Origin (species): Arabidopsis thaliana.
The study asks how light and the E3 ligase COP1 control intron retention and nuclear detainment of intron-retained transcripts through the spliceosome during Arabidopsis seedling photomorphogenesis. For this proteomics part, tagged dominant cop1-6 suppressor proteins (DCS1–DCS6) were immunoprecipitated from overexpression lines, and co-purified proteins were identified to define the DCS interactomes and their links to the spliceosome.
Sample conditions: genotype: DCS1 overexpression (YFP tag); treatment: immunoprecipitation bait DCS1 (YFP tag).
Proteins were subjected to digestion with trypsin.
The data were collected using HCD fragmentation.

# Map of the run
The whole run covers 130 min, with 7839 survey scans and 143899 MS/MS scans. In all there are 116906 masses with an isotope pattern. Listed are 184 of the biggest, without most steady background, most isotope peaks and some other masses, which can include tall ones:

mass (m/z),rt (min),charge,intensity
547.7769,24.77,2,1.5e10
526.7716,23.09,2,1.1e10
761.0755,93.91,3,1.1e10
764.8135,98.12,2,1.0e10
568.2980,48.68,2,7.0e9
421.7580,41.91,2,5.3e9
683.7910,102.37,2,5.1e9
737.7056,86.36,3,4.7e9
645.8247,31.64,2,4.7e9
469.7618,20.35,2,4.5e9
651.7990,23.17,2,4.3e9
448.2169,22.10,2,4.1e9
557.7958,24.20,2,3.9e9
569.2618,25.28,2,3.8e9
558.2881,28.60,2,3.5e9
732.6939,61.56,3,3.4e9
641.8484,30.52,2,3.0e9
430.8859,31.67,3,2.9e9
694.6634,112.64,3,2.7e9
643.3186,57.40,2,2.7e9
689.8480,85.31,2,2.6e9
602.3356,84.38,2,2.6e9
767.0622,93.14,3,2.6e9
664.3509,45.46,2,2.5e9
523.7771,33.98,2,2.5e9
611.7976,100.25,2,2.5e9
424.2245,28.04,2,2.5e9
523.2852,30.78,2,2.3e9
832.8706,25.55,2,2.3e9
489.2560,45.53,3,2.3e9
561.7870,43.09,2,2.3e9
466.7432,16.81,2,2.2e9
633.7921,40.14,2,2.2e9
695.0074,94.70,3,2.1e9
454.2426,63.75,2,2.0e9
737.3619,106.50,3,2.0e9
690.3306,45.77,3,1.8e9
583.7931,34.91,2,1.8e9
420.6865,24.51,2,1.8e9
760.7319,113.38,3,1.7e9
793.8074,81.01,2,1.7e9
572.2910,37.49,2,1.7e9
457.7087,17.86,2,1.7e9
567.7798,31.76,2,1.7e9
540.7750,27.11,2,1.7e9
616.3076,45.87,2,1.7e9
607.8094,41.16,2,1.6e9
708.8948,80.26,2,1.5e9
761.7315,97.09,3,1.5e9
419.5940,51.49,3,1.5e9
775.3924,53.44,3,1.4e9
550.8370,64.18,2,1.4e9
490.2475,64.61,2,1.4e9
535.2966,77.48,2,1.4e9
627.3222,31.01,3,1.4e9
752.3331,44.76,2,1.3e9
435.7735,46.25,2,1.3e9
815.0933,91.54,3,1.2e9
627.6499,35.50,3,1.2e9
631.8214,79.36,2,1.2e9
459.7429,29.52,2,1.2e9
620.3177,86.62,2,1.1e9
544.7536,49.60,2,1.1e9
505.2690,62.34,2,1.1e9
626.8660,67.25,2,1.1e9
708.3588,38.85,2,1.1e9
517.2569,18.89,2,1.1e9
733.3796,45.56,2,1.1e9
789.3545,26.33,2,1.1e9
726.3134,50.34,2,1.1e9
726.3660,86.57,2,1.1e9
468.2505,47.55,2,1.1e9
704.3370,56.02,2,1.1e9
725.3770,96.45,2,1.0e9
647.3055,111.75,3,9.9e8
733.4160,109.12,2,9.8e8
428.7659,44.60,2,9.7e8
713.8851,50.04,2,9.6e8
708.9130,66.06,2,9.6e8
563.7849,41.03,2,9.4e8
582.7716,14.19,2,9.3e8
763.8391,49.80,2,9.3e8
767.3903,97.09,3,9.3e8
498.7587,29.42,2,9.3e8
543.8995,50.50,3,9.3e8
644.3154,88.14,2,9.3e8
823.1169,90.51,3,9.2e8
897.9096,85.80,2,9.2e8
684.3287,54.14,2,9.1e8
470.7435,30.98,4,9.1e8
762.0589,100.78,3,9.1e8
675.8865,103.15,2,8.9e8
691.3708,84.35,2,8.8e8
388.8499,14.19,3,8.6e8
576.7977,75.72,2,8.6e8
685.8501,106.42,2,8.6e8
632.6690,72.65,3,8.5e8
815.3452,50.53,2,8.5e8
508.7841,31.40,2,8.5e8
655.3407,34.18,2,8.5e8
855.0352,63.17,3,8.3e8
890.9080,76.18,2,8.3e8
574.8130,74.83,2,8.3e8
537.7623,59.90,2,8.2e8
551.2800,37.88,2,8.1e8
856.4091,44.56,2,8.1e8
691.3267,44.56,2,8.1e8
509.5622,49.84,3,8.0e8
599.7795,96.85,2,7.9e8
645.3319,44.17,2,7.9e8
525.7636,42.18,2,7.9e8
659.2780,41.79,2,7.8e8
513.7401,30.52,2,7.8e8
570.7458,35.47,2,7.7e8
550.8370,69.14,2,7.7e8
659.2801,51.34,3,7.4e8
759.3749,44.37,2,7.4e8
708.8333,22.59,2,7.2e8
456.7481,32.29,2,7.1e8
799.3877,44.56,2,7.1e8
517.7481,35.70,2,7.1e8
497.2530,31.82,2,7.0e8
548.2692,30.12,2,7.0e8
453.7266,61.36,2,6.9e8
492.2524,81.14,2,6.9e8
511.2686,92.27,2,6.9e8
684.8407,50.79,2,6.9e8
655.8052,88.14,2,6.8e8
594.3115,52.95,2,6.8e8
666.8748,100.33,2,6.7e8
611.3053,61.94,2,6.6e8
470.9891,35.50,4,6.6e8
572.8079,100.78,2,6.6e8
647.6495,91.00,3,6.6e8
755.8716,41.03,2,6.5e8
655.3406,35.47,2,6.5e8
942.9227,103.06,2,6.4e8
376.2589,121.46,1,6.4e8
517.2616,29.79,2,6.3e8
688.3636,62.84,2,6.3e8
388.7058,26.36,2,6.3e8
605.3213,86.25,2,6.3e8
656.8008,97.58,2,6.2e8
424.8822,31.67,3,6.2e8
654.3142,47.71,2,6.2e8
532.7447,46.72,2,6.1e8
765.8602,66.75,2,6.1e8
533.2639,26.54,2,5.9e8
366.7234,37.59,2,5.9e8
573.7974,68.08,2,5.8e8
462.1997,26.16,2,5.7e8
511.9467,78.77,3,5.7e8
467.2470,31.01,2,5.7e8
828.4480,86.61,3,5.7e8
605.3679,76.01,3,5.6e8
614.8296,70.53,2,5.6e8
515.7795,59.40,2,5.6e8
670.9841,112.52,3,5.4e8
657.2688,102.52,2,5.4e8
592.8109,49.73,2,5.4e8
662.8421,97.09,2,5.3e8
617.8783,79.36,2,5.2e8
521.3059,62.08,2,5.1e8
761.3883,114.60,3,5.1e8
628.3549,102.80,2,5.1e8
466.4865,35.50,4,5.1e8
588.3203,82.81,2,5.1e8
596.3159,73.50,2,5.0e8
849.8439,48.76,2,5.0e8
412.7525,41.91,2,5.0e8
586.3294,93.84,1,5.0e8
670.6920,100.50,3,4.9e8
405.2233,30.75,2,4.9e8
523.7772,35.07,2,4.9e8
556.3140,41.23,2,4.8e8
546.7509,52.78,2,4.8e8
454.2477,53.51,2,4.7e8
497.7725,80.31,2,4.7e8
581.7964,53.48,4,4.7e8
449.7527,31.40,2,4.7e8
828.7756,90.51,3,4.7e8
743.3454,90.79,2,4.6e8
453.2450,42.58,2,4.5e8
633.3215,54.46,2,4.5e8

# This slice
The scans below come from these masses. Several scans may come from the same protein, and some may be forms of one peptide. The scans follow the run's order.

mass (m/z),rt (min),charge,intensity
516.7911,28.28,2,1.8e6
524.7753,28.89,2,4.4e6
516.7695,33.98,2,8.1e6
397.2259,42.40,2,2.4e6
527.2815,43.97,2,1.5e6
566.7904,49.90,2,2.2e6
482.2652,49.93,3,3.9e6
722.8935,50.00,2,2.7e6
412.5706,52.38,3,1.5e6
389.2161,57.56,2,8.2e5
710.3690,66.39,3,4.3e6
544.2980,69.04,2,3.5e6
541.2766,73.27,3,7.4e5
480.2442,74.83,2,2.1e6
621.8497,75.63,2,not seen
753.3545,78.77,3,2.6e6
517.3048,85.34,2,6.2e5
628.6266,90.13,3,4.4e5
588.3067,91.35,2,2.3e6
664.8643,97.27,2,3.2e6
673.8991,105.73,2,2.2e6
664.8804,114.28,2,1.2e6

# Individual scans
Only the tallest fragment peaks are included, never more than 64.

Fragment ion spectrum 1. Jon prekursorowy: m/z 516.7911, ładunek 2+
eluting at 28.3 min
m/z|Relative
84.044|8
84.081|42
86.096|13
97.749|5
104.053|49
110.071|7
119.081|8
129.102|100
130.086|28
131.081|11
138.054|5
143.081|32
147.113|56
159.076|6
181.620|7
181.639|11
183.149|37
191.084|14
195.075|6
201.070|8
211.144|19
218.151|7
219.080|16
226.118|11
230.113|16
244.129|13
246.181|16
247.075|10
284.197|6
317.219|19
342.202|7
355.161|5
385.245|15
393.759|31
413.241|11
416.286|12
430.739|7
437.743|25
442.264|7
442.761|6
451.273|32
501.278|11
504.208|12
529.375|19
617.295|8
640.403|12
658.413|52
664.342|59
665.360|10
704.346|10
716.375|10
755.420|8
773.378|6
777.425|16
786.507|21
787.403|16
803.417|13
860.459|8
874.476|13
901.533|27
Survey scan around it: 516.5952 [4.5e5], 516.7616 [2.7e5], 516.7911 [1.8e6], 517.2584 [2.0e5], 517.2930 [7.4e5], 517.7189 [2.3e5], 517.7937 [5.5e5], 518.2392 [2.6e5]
Top candidate: MDKEIVAVK
Probability: 0.99
Other possibilities: none close
Source protein: Uncharacterized protein (At4g33110, A0A654FV30)
Fragment matches: 84.044 -> Imm-E-H2O, 84.081 -> Imm-K-NH3, 86.096 -> Imm-L/I, 104.053 -> Imm-M, 129.102 -> y1-H2O, 130.086 -> y1-NH3, 147.113 -> y1, 219.080 -> a2, 244.129 -> internal-DK, 246.181 -> y2, 247.075 -> b2, 284.197 -> internal-IVA, 317.219 -> y3, 342.202 -> internal-EIV, 385.245 -> y7-NH3 2+, 393.759 -> y7 2+, 413.241 -> internal-EIVA, 416.286 -> y4, 442.264 -> y8-H2O 2+, 442.761 -> y8-NH3 2+, 451.273 -> y8 2+, 504.208 -> b4, 529.375 -> y5, 617.295 -> b5, 640.403 -> y6-H2O, 658.413 -> y6, 716.375 -> b6, 786.507 -> y7, 787.403 -> b7, 901.533 -> y8
Probable second peptide in the scan: SAPIYTQPR/2 at m/z 516.78, with 159.076 -> b2, 501.278 -> y4, 664.342 -> y5, 777.425 -> y6, 874.476 -> y7

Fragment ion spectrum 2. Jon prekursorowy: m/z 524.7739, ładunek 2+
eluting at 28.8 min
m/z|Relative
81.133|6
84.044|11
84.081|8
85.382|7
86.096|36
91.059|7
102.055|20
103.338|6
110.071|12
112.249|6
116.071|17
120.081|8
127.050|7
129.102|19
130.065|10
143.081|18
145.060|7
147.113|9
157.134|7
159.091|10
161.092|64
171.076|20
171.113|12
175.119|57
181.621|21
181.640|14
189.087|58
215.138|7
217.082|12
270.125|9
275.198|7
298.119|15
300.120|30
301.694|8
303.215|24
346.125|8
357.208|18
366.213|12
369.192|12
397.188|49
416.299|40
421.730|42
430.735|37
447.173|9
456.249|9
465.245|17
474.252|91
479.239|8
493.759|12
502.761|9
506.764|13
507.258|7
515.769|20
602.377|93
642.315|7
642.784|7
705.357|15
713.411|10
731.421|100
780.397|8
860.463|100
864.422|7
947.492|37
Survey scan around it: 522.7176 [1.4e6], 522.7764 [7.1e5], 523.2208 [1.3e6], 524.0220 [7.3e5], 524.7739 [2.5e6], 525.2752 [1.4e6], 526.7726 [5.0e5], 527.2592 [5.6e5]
Top candidate: TSEEWLKR
Probability: 0.99
Other possibilities: none close
Source protein: Uncharacterized protein (At4g33110, A0A654FV30)
Fragment matches: 84.044 -> Imm-E-H2O, 84.081 -> Imm-K-NH3, 86.096 -> Imm-L/I, 102.055 -> Imm-E, 159.091 -> Imm-W, 161.092 -> a2, 171.076 -> b2-H2O, 175.119 -> y1, 189.087 -> b2, 217.082 -> internal-SE, 300.120 -> b3-H2O, 301.694 -> y4 2+, 303.215 -> y2, 346.125 -> internal-SEE, 357.208 -> y5-H2O 2+, 366.213 -> y5 2+, 416.299 -> y3, 421.730 -> y6-H2O 2+, 430.735 -> y6 2+, 447.173 -> b4, 465.245 -> y7-H2O 2+, 474.252 -> y7 2+, 515.769 -> parent-H2O 2+, 602.377 -> y4, 713.411 -> y5-H2O, 731.421 -> y5, 860.463 -> y6, 947.492 -> y7

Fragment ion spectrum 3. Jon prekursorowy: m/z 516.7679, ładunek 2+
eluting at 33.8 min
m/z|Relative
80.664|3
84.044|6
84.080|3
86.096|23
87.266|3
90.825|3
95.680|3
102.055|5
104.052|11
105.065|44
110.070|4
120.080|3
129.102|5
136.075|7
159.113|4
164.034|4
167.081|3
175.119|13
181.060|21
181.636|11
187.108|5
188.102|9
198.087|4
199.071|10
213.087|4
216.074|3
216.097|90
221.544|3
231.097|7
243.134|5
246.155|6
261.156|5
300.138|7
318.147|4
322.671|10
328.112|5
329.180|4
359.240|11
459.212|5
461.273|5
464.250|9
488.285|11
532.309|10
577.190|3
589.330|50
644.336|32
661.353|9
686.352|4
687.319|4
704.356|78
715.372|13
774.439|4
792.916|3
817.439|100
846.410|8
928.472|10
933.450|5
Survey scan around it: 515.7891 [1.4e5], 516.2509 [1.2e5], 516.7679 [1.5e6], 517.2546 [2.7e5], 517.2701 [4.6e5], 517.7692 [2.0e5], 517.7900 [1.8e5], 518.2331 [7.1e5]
Top candidate: SQIDTEIAR
Probability: 0.99
Other possibilities: none close
Source protein: Telomere repeat-binding factor 1 (TRB1, Q8VWK4)
Fragment matches: 84.044 -> Imm-E-H2O, 86.096 -> Imm-L/I, 102.055 -> Imm-E, 175.119 -> y1, 188.102 -> a2, 198.087 -> b2-H2O, 199.071 -> b2-NH3, 213.087 -> internal-TE-H2O, 216.097 -> b2, 231.097 -> internal-TE, 243.134 -> internal-EI, 246.155 -> y2, 329.180 -> b3, 359.240 -> y3, 464.250 -> y8-H2O 2+, 488.285 -> y4, 589.330 -> y5, 686.352 -> y6-H2O, 704.356 -> y6, 817.439 -> y7, 928.472 -> y8-NH3

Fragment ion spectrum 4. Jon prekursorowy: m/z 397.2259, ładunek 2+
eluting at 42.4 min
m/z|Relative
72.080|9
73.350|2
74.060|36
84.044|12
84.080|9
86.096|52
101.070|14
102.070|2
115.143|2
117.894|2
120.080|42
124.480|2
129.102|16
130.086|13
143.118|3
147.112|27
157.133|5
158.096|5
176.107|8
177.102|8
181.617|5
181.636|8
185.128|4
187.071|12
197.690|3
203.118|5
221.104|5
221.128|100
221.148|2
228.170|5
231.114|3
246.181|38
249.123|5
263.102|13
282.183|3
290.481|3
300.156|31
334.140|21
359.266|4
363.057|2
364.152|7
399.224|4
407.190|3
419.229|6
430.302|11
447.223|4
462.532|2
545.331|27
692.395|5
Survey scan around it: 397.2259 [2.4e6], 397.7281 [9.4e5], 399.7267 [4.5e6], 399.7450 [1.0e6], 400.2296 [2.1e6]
Top candidate: TFDAIVK
Probability: 0.99
Other possibilities: none close
Source protein: Protein MITOFERRINLIKE 1, chloroplastic (MFL1, Q9FHX2)
Fragment matches: 72.080 -> Imm-V, 74.060 -> a1, 84.080 -> Imm-K-NH3, 86.096 -> Imm-L/I, 120.080 -> Imm-F, 129.102 -> y1-H2O, 130.086 -> y1-NH3, 147.112 -> y1, 157.133 -> internal-AI-CO, 185.128 -> internal-AI, 187.071 -> internal-DA, 221.128 -> a2, 228.170 -> y2-H2O, 231.114 -> b2-H2O, 246.181 -> y2, 249.123 -> b2, 263.102 -> internal-FD, 300.156 -> internal-DAI, 334.140 -> internal-FDA, 359.266 -> y3, 364.152 -> b3, 399.224 -> internal-DAIV, 430.302 -> y4, 447.223 -> internal-FDAI, 545.331 -> y5, 692.395 -> y6

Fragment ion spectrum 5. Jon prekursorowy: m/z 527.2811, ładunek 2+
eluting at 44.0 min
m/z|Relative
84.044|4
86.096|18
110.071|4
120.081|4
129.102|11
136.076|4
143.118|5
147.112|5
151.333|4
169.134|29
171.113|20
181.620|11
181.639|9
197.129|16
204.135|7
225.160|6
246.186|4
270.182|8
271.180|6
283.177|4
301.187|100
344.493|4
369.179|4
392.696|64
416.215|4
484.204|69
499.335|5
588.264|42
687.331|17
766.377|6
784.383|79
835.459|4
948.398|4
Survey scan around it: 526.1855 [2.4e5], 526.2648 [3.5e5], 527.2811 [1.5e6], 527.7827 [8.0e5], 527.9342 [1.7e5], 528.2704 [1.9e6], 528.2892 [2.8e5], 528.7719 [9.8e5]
Top candidate: LGVPVGDDPGK
Probability: 0.99
Other possibilities: none close
Source protein: hypothetical protein (AT9943_LOCUS17149, A0A7G2F241)
Fragment matches: 86.096 -> Imm-L/I, 129.102 -> y1-H2O, 143.118 -> a2, 147.112 -> y1, 169.134 -> internal-VP-CO, 171.113 -> b2, 197.129 -> internal-VP, 204.135 -> y2, 270.182 -> b3, 283.177 -> y3-H2O, 301.187 -> y3, 369.179 -> internal-PVGD, 392.696 -> y8 2+, 416.215 -> y4, 484.204 -> internal-PVGDD, 588.264 -> y6, 687.331 -> y7, 766.377 -> y8-H2O, 784.383 -> y8

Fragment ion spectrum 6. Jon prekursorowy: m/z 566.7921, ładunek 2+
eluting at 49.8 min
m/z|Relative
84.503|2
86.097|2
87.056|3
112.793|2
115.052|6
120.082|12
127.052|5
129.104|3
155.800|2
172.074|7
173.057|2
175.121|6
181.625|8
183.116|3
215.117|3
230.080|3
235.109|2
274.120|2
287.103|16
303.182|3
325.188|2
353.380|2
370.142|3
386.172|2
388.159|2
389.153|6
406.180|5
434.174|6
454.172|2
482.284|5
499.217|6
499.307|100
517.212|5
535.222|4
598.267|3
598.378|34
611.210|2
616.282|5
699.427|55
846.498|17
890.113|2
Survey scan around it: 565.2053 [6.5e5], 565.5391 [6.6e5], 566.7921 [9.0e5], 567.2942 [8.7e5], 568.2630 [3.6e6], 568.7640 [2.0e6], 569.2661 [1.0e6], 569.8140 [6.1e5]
Top candidate: GGGDFTVPVQR
Probability: 0.99
Other possibilities: none close
Source protein: hypothetical protein (AT9943_LOCUS17149, A0A7G2F241)
Fragment matches: 87.056 -> a2, 115.052 -> b2, 120.082 -> Imm-F, 172.074 -> b3, 173.057 -> internal-GD, 175.121 -> y1, 230.080 -> internal-GGD, 287.103 -> b4, 303.182 -> y2, 406.180 -> a5, 434.174 -> b5, 482.284 -> y4-NH3, 499.307 -> y4, 517.212 -> b6-H2O, 535.222 -> b6, 598.378 -> y5, 616.282 -> b7-H2O, 699.427 -> y6, 846.498 -> y7

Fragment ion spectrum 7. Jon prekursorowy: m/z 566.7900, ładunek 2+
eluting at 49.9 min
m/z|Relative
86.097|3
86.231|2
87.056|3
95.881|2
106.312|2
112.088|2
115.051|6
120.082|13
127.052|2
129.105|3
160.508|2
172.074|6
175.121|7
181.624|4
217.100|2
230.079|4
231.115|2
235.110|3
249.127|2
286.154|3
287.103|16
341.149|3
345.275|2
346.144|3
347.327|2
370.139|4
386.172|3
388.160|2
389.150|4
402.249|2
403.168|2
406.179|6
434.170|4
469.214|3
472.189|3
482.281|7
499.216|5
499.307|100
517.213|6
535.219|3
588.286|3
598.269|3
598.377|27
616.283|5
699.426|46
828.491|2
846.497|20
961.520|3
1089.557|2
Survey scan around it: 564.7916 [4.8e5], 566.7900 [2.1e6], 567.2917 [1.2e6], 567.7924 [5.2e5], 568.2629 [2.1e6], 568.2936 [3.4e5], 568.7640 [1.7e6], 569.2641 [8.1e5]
Same precursor as scan 6 and at about the same time. The peaks in common include scan 6's b4, b5, b6, y1, y4, y5, y6 and y7.
Top candidate: GGGDFTVPVQR
Probability: 0.99
Other possibilities: none close
Source protein: hypothetical protein (AT9943_LOCUS17149, A0A7G2F241)
Fragment matches: 87.056 -> a2, 112.088 -> Imm-R-NH3, 115.051 -> b2, 120.082 -> Imm-F, 172.074 -> b3, 175.121 -> y1, 230.079 -> internal-GGD, 231.115 -> internal-FT-H2O, 249.127 -> internal-FT, 286.154 -> y2-NH3, 287.103 -> b4, 402.249 -> y3, 406.179 -> a5, 434.170 -> b5, 482.281 -> y4-NH3, 499.307 -> y4, 517.213 -> b6-H2O, 535.219 -> b6, 598.377 -> y5, 616.283 -> b7-H2O, 699.426 -> y6, 828.491 -> y7-H2O, 846.497 -> y7, 961.520 -> y8

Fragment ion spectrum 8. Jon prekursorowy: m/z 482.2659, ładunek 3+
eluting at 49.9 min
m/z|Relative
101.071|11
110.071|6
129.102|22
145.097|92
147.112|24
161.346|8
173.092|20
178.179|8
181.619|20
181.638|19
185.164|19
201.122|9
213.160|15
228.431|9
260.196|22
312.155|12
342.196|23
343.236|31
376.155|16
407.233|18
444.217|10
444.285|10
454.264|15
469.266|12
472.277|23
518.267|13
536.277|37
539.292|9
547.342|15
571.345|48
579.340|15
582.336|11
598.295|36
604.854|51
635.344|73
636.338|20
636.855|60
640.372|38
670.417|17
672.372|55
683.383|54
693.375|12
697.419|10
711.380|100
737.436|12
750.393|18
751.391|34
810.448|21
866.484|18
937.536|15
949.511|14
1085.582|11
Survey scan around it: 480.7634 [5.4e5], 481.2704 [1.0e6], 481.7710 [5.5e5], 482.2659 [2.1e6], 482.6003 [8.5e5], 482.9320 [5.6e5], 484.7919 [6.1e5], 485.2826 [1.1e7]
Top candidate: TADRPGLVVEM(ox)IK
Probability: 0.99
Other possibilities: none close
Source protein: ACT domain-containing protein ACR12 (ACR12, Q9LZ23)
Fragment matches: 129.102 -> y1-H2O, 145.097 -> a2, 147.112 -> y1, 173.092 -> b2, 185.164 -> internal-LV-CO, 213.160 -> internal-LV, 260.196 -> y2, 343.236 -> y3-CH4SO, 376.155 -> internal-VEM(ox), 407.233 -> y3, 444.217 -> b4, 472.277 -> y4-CH4SO, 518.267 -> y4-H2O, 536.277 -> y4, 547.342 -> y10-CH4SO 2+, 571.345 -> y5-CH4SO, 579.340 -> y10 2+, 598.295 -> b6, 604.854 -> y11-CH4SO 2+, 635.344 -> y5, 636.855 -> y11 2+, 640.372 -> y12-CH4SO 2+, 670.417 -> y6-CH4SO, 672.372 -> y12 2+, 683.383 -> a7, 693.375 -> b7-H2O, 711.380 -> b7, 810.448 -> b8

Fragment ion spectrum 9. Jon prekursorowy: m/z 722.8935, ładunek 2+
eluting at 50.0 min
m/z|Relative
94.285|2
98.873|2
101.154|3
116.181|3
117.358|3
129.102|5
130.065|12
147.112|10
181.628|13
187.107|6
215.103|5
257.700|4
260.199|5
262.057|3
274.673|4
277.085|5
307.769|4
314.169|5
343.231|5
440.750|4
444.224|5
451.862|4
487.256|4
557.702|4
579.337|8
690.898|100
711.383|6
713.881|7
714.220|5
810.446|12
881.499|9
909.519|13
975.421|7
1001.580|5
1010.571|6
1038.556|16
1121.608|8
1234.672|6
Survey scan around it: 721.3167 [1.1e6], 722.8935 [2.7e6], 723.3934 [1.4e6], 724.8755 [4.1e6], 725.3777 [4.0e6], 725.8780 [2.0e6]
The same neutral mass as scan 8, at another charge and at about the same time. Recurring here: that scan's b4, b7, b8, y1, y2 and y10 2+.
Top candidate: TADRPGLVVEM(ox)IK
Probability: 0.99
Other possibilities: none close
Source protein: ACT domain-containing protein ACR12 (ACR12, Q9LZ23)
Fragment matches: 129.102 -> y1-H2O, 147.112 -> y1, 260.199 -> y2, 444.224 -> b4, 579.337 -> y10 2+, 690.898 -> parent-CH4SO 2+, 711.383 -> b7, 713.881 -> parent-H2O 2+, 810.446 -> b8, 909.519 -> b9, 1001.580 -> y9, 1010.571 -> a10, 1038.556 -> b10

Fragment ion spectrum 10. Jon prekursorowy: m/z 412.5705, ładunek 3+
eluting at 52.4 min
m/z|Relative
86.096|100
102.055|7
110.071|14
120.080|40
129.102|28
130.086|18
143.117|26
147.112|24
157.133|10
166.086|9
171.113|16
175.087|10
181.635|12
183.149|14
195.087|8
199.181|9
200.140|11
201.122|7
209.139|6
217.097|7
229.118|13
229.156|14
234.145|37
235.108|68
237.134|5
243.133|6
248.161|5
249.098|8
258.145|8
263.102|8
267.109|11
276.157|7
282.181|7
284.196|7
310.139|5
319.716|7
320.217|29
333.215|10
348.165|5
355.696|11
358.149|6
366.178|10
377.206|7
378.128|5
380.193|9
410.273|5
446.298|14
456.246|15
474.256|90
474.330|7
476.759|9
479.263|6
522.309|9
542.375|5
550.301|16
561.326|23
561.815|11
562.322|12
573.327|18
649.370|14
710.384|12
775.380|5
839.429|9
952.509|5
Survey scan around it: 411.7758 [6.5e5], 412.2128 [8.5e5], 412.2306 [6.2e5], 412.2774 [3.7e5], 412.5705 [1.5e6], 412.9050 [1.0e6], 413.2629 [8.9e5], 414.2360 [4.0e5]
Top candidate: IGLIEHVPTEK
Probability: 0.99
Other possibilities: none close
Source protein: hypothetical protein (AT9943_LOCUS17149, A0A7G2F241)
Fragment matches: 86.096 -> Imm-L/I, 102.055 -> Imm-E, 110.071 -> Imm-H, 129.102 -> y1-H2O, 130.086 -> y1-NH3, 143.117 -> a2, 147.112 -> y1, 171.113 -> b2, 209.139 -> internal-HV-CO, 229.118 -> y4-NH3 2+, 237.134 -> internal-HV, 243.133 -> internal-IE, 249.098 -> internal-EH-H2O, 258.145 -> y2-H2O, 267.109 -> internal-EH, 276.157 -> y2, 284.196 -> b3, 348.165 -> internal-EHV-H2O, 355.696 -> y6 2+, 366.178 -> internal-EHV, 377.206 -> y3, 380.193 -> internal-IEH, 456.246 -> y4-H2O, 474.256 -> y4, 476.759 -> y8 2+, 479.263 -> internal-IEHV, 561.815 -> y10 2+, 562.322 -> y10 2+ isotope, 573.327 -> y5, 710.384 -> y6, 839.429 -> y7, 952.509 -> y8

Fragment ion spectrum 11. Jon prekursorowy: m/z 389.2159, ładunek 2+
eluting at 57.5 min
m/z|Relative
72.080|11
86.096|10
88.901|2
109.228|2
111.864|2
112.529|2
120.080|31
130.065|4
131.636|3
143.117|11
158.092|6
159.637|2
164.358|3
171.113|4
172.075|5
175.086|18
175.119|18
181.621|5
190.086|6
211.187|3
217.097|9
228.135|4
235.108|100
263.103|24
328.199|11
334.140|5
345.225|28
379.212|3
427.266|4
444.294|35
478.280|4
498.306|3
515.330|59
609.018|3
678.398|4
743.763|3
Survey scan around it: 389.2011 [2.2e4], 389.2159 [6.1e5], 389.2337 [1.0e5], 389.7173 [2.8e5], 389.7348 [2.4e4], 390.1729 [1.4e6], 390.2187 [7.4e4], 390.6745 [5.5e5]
Top candidate: DFAVGLR
Probability: 0.85
Other possibilities: none close
Source protein: hypothetical protein (AT9943_LOCUS17149, A0A7G2F241)
Fragment matches: 72.080 -> Imm-V, 86.096 -> Imm-L/I, 120.080 -> Imm-F, 143.117 -> internal-AV-CO, 158.092 -> y1-NH3, 171.113 -> internal-AV, 175.119 -> y1, 228.135 -> internal-AVG, 235.108 -> a2, 263.103 -> b2, 328.199 -> y3-NH3, 334.140 -> b3, 345.225 -> y3, 427.266 -> y4-NH3, 444.294 -> y4, 498.306 -> y5-NH3, 515.330 -> y5

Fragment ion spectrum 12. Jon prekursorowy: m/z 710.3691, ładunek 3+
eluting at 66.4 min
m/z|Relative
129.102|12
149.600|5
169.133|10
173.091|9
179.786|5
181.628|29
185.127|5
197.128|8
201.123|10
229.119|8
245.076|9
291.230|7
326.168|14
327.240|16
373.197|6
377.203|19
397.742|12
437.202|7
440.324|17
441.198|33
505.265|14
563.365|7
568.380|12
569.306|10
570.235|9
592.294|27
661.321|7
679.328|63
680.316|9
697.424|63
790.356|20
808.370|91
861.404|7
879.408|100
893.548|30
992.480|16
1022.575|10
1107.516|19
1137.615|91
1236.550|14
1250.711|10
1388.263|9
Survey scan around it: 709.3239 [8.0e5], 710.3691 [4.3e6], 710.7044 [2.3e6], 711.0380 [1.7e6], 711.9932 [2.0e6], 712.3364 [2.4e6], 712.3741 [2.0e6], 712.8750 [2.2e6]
Top candidate: KVVIQEPVEDLAESSQTEK
Probability: 0.99
Other possibilities: none close
Source protein: Eukaryotic translation initiation factor 2 subunit beta (EIF2B, Q41969)
Fragment matches: 129.102 -> y1-H2O, 169.133 -> internal-PV-CO, 185.127 -> internal-LA, 197.128 -> internal-PV, 201.123 -> internal-VE-CO, 229.119 -> internal-VE, 245.076 -> internal-ED, 327.240 -> b3, 377.203 -> y3, 397.742 -> b7 2+, 440.324 -> b4, 441.198 -> internal-PVED, 505.265 -> y4, 568.380 -> b5, 569.306 -> b10 2+, 592.294 -> y5, 661.321 -> y6-H2O, 679.328 -> y6, 697.424 -> b6, 790.356 -> y7-H2O, 808.370 -> y7, 861.404 -> y8-H2O, 879.408 -> y8, 893.548 -> b8, 992.480 -> y9, 1022.575 -> b9, 1107.516 -> y10, 1137.615 -> b10, 1236.550 -> y11, 1250.711 -> b11

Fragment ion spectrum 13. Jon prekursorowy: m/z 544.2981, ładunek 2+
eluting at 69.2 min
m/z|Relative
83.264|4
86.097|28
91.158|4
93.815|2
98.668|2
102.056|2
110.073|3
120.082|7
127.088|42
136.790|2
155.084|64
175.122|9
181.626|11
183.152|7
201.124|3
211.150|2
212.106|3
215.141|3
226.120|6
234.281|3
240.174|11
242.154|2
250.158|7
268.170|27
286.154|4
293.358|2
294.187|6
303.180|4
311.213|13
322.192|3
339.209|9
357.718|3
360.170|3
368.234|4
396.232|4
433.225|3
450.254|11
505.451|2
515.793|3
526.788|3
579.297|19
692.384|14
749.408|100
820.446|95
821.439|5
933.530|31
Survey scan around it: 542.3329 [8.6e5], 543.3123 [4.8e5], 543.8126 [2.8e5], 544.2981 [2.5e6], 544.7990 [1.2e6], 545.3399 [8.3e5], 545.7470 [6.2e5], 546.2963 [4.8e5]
Top candidate: GPLAGIEFQR
Probability: 0.99
Other possibilities: none close
Source protein: hypothetical protein (AT9943_LOCUS17149, A0A7G2F241)
Fragment matches: 86.097 -> Imm-L/I, 102.056 -> Imm-E, 120.082 -> Imm-F, 127.088 -> a2, 155.084 -> b2, 175.122 -> y1, 183.152 -> internal-PL-CO, 211.150 -> internal-PL, 240.174 -> a3, 242.154 -> internal-LAG, 250.158 -> b3-H2O, 268.170 -> b3, 286.154 -> y2-NH3, 303.180 -> y2, 311.213 -> a4, 339.209 -> b4, 368.234 -> a5, 396.232 -> b5, 433.225 -> y3-NH3, 450.254 -> y3, 515.793 -> y9 2+, 579.297 -> y4, 692.384 -> y5, 749.408 -> y6, 820.446 -> y7, 933.530 -> y8

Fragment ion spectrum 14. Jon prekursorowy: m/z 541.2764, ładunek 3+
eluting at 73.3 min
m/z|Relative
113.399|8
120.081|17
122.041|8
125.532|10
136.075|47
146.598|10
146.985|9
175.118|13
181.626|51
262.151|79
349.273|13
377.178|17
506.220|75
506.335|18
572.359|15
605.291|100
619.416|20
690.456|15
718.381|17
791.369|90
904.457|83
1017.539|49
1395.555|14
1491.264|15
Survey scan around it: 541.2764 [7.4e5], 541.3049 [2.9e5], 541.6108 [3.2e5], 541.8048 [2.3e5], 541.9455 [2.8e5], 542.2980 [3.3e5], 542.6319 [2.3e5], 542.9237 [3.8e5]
Top candidate: FGTRVDDLLVEDSR
Probability: 0.99
Other possibilities: none close
Source protein: hypothetical protein (AT9943_LOCUS17149, A0A7G2F241)
Fragment matches: 120.081 -> Imm-F, 175.118 -> y1, 262.151 -> y2, 377.178 -> y3, 506.220 -> y4, 605.291 -> y5, 718.381 -> y6, 791.369 -> b7, 904.457 -> b8, 1017.539 -> b9

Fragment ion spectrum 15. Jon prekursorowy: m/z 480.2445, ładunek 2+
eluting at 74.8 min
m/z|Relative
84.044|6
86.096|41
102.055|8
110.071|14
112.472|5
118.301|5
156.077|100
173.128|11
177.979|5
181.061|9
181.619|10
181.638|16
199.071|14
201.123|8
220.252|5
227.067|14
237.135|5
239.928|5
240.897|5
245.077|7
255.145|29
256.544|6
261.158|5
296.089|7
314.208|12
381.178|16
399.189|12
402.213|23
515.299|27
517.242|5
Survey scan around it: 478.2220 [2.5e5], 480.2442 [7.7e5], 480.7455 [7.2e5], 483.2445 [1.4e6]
Top candidate: EDSLLFVH
Probability: 0.99
Other possibilities: none close
Source protein: Uncharacterized protein (At4g33110, A0A654FV30)
Fragment matches: 84.044 -> Imm-E-H2O, 86.096 -> Imm-L/I, 102.055 -> a1, 110.071 -> Imm-H, 156.077 -> y1, 173.128 -> internal-SL-CO, 201.123 -> internal-SL, 227.067 -> b2-H2O, 237.135 -> y2-H2O, 245.077 -> b2, 255.145 -> y2, 261.158 -> internal-LF, 314.208 -> internal-SLL, 402.213 -> y3, 515.299 -> y4

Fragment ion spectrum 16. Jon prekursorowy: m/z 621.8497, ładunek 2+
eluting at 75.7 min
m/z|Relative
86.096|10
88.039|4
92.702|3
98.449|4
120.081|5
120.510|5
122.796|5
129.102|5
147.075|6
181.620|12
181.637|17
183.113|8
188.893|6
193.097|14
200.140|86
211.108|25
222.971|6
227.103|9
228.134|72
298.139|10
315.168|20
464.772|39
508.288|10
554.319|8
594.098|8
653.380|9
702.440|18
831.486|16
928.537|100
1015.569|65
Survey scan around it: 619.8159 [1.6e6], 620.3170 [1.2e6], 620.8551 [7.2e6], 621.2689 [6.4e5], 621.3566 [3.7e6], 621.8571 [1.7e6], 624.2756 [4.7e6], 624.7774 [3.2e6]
Top candidate: NLSPLTWKQR
Probability: 0.70
Other possibilities: none close
Source protein: Probable receptor-like protein kinase At2g21480 (At2g21480, Q9SJT0), if the peptide is right
Fragment matches: 86.096 -> Imm-L/I, 200.140 -> a2, 211.108 -> b2-NH3, 228.134 -> b2, 298.139 -> b3-NH3, 315.168 -> b3, 464.772 -> y7 2+, 508.288 -> y8 2+, 831.486 -> y6, 928.537 -> y7, 1015.569 -> y8

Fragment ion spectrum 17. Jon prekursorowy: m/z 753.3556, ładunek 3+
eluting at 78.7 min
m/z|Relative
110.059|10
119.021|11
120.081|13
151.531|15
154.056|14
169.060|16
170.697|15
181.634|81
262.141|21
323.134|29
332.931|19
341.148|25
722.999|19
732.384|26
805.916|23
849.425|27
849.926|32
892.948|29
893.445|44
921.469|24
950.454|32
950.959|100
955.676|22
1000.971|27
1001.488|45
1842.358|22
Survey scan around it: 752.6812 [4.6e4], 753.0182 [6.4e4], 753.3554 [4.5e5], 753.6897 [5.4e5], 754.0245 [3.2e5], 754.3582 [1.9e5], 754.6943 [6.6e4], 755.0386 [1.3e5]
Top candidate: EGATDSSFSAIRDPTQFSVDK
Probability: 0.90
Other possibilities: none close
Source protein: Transducin/WD40 repeat-like superfamily protein (At2g37160, F4IQ10)
Fragment matches: 120.081 -> Imm-F, 169.060 -> b2-H2O, 262.141 -> y2, 341.148 -> b4-H2O, 732.384 -> y13 2+, 805.916 -> y14 2+, 849.425 -> y15 2+, 849.926 -> y15 2+ isotope, 892.948 -> y16 2+, 893.445 -> y16 2+ isotope, 921.469 -> y8, 950.454 -> y17 2+, 1000.971 -> y18 2+

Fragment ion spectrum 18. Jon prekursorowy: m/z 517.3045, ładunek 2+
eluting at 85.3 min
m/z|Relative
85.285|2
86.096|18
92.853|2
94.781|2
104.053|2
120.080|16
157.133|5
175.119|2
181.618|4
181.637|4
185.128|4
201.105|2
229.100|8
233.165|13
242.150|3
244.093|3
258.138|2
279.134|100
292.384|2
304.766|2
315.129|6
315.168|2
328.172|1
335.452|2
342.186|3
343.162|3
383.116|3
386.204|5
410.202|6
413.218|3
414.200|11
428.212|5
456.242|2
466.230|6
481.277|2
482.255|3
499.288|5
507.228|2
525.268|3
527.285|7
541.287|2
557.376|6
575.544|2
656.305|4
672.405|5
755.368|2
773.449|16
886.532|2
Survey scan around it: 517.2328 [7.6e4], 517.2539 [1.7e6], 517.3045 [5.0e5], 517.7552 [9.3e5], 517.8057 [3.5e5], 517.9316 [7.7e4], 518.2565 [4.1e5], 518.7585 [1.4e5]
Top candidate: FLTDGVLIR
Probability: 0.90
Other possibilities: none close
Source protein: Probable pre-mRNA-splicing factor ATP-dependent RNA helicase DEAH9 (At4g18465, F4JRJ6)
Fragment matches: 86.096 -> Imm-L/I, 120.080 -> Imm-F, 175.119 -> y1, 233.165 -> a2, 557.376 -> y5, 672.405 -> y6, 773.449 -> y7, 886.532 -> y8

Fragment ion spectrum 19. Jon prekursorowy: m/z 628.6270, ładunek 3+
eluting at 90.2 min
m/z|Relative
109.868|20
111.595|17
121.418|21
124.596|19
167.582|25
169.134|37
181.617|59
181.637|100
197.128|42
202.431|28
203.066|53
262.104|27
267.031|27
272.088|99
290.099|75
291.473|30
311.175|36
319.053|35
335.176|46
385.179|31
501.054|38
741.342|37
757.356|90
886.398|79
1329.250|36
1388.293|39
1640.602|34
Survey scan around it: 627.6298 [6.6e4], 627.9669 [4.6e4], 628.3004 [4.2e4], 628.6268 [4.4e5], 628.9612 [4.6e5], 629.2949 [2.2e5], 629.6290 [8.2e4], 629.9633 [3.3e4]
Top candidate: SDSLPVNDGLESSFTGMK
Probability: 0.90
Other possibilities: none close
Source protein: Eukaryotic translation initiation factor 2 subunit beta (EIF2B, Q41969)
Fragment matches: 169.134 -> internal-PV-CO, 197.128 -> internal-PV, 203.066 -> b2, 262.104 -> a3, 272.088 -> b3-H2O, 290.099 -> b3, 335.176 -> y3, 757.356 -> y7, 886.398 -> y8

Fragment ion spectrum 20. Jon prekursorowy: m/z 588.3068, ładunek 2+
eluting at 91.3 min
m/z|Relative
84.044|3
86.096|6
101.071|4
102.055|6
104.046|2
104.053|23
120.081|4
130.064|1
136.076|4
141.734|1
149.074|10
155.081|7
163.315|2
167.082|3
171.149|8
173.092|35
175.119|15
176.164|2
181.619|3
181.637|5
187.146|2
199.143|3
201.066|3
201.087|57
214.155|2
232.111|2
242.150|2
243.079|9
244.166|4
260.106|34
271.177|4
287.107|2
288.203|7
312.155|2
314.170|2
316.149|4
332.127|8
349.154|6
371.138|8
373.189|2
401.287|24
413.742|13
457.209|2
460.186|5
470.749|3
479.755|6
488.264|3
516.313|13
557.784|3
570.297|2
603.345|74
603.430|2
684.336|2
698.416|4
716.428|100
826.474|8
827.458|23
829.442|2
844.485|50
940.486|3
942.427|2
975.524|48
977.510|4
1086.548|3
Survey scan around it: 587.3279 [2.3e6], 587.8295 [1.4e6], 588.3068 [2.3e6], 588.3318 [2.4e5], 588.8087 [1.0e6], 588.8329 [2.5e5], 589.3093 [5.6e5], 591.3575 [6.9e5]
Top candidate: AEMQLSDLLR
Probability: 0.99
Other possibilities: none close
Source protein: Uncharacterized protein (At4g33110, A0A654FV30)
Fragment matches: 84.044 -> Imm-E-H2O, 86.096 -> Imm-L/I, 101.071 -> Imm-Q, 102.055 -> Imm-E, 104.053 -> Imm-M, 173.092 -> a2, 175.119 -> y1, 201.087 -> b2, 214.155 -> internal-QL-CO, 232.111 -> internal-MQ-CO, 242.150 -> internal-QL, 260.106 -> internal-MQ, 271.177 -> y2-NH3, 288.203 -> y2, 316.149 -> internal-LSD, 332.127 -> b3, 373.189 -> internal-MQL, 401.287 -> y3, 413.742 -> y7-H2O 2+, 460.186 -> b4, 479.755 -> y8-NH3 2+, 488.264 -> y8 2+, 516.313 -> y4, 603.345 -> y5, 698.416 -> y6-H2O, 716.428 -> y6, 826.474 -> y7-H2O, 827.458 -> y7-NH3, 844.485 -> y7, 975.524 -> y8

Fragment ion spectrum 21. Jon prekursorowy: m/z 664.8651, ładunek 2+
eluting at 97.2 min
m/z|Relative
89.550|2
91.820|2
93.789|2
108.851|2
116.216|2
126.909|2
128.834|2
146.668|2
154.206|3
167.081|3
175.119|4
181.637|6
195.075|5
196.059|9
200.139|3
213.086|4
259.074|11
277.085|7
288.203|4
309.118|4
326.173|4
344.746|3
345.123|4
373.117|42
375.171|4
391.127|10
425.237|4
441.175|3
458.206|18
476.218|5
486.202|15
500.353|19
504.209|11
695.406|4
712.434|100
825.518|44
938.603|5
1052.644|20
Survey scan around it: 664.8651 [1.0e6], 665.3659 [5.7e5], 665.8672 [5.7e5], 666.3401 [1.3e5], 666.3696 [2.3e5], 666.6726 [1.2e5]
Top candidate: EM(ox)NLLPDIVIR
Probability: 0.99
Other possibilities: none close
Source protein: Uncharacterized protein (At4g33110, A0A654FV30)
Fragment matches: 175.119 -> y1, 213.086 -> b2-CH4SO, 259.074 -> b2-H2O, 277.085 -> b2, 288.203 -> y2, 326.173 -> internal-LPD, 373.117 -> b3-H2O, 375.171 -> internal-M(ox)NL, 391.127 -> b3, 425.237 -> internal-PDIV, 476.218 -> a4, 486.202 -> b4-H2O, 500.353 -> y4, 504.209 -> b4, 695.406 -> y6-NH3, 712.434 -> y6, 825.518 -> y7, 938.603 -> y8, 1052.644 -> y9

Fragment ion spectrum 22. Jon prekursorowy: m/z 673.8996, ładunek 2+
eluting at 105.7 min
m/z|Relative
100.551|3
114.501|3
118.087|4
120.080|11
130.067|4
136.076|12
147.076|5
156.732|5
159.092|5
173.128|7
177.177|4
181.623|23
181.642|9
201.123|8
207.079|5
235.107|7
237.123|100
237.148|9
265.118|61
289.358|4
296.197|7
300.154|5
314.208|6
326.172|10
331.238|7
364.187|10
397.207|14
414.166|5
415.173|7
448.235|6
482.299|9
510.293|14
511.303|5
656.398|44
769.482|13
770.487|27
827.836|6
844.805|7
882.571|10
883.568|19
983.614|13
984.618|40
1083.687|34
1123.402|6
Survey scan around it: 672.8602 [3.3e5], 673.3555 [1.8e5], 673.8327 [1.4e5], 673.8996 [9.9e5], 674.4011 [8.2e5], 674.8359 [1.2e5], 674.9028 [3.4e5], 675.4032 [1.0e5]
Top candidate: TYVTLLPLDAIK
Probability: 0.99
Other possibilities: none close
Source protein: Protein MITOFERRINLIKE 1, chloroplastic (MFL1, Q9FHX2)
Fragment matches: 136.076 -> Imm-Y, 173.128 -> internal-VT-CO, 201.123 -> internal-VT, 237.123 -> a2, 265.118 -> b2, 300.154 -> internal-LDA, 314.208 -> y3-NH3, 326.172 -> internal-PLD, 331.238 -> y3, 364.187 -> b3, 397.207 -> internal-PLDA, 510.293 -> internal-PLDAI, 656.398 -> y6, 769.482 -> y7, 882.571 -> y8, 983.614 -> y9

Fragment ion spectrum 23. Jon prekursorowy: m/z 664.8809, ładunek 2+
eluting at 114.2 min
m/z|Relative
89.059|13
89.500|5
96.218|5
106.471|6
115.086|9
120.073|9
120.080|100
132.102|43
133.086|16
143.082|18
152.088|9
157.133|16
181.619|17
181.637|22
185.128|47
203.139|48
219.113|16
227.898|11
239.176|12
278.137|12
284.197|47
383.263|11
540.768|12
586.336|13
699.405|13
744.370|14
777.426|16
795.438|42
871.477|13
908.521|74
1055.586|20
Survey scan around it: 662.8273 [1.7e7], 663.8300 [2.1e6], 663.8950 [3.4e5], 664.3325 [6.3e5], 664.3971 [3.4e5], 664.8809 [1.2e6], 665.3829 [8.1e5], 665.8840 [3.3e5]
Top candidate: IAVVGGGPSGLFAAL
Probability: 0.99
Other possibilities: none close
Source protein: hypothetical protein (AT9943_LOCUS17149, A0A7G2F241)
Fragment matches: 115.086 -> internal-AA-CO, 120.080 -> Imm-F, 132.102 -> y1, 143.082 -> internal-AA, 157.133 -> a2, 185.128 -> b2, 203.139 -> y2, 219.113 -> internal-FA, 284.197 -> b3, 383.263 -> b4, 777.426 -> b10-H2O, 795.438 -> b10, 908.521 -> b11, 1055.586 -> b12

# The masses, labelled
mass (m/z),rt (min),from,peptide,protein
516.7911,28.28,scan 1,MDKEIVAVK,Uncharacterized protein (A0A654FV30)
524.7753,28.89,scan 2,TSEEWLKR,Uncharacterized protein (A0A654FV30)
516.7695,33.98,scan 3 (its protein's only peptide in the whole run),SQIDTEIAR,TRB1 (rests on one peptide)
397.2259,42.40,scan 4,TFDAIVK,MFL1
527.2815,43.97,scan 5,LGVPVGDDPGK,hypothetical protein (A0A7G2F241)
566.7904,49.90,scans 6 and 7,GGGDFTVPVQR,hypothetical protein (A0A7G2F241)
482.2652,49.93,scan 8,TADRPGLVVEM(ox)IK,ACR12
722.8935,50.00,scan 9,TADRPGLVVEM(ox)IK,ACR12
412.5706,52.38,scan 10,IGLIEHVPTEK,hypothetical protein (A0A7G2F241)
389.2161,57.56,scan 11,DFAVGLR,hypothetical protein (A0A7G2F241)
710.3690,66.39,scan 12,KVVIQEPVEDLAESSQTEK,EIF2B
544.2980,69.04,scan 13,GPLAGIEFQR,hypothetical protein (A0A7G2F241)
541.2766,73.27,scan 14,FGTRVDDLLVEDSR,hypothetical protein (A0A7G2F241)
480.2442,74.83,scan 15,EDSLLFVH,Uncharacterized protein (A0A654FV30)
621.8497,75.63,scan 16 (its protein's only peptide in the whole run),NLSPLTWKQR (uncertain),"At2g21480, if the peptide is right (rests on one peptide)"
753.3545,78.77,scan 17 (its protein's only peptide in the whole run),EGATDSSFSAIRDPTQFSVDK,Transducin/WD40 repeat-like superfamily protein (F4IQ10) (rests on one peptide)
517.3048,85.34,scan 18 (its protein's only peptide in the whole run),FLTDGVLIR,At4g18465 (rests on one peptide)
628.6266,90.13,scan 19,SDSLPVNDGLESSFTGMK,EIF2B
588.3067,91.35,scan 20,AEMQLSDLLR,Uncharacterized protein (A0A654FV30)
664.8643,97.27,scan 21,EM(ox)NLLPDIVIR,Uncharacterized protein (A0A654FV30)
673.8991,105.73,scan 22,TYVTLLPLDAIK,MFL1
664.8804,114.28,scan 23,IAVVGGGPSGLFAAL,hypothetical protein (A0A7G2F241)

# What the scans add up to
- Scans 1, 2, 15, 20 and 21: 5 peptides of Uncharacterized protein (At4g33110, A0A654FV30). These scans cover residues 21-31, 50-59, 225-232 and 291-307 of its 355 residues.
- Scans 4 and 22: 2 peptides of Protein MITOFERRINLIKE 1, chloroplastic (MFL1, Q9FHX2). These scans cover residues 128-139 and 154-160 of its 412 residues.
- Scans 5, 6, 7, 10, 11, 13, 14 and 23: 7 peptides of hypothetical protein (AT9943_LOCUS17149, A0A7G2F241). These scans cover residues 398-408, 485-495, 543-557, 672-685, 736-742, 852-861 and 871-881 of its 1039 residues.
- Scans 12 and 19: 2 peptides of Eukaryotic translation initiation factor 2 subunit beta (EIF2B, Q41969). These scans cover residues 28-64 of its 268 residues.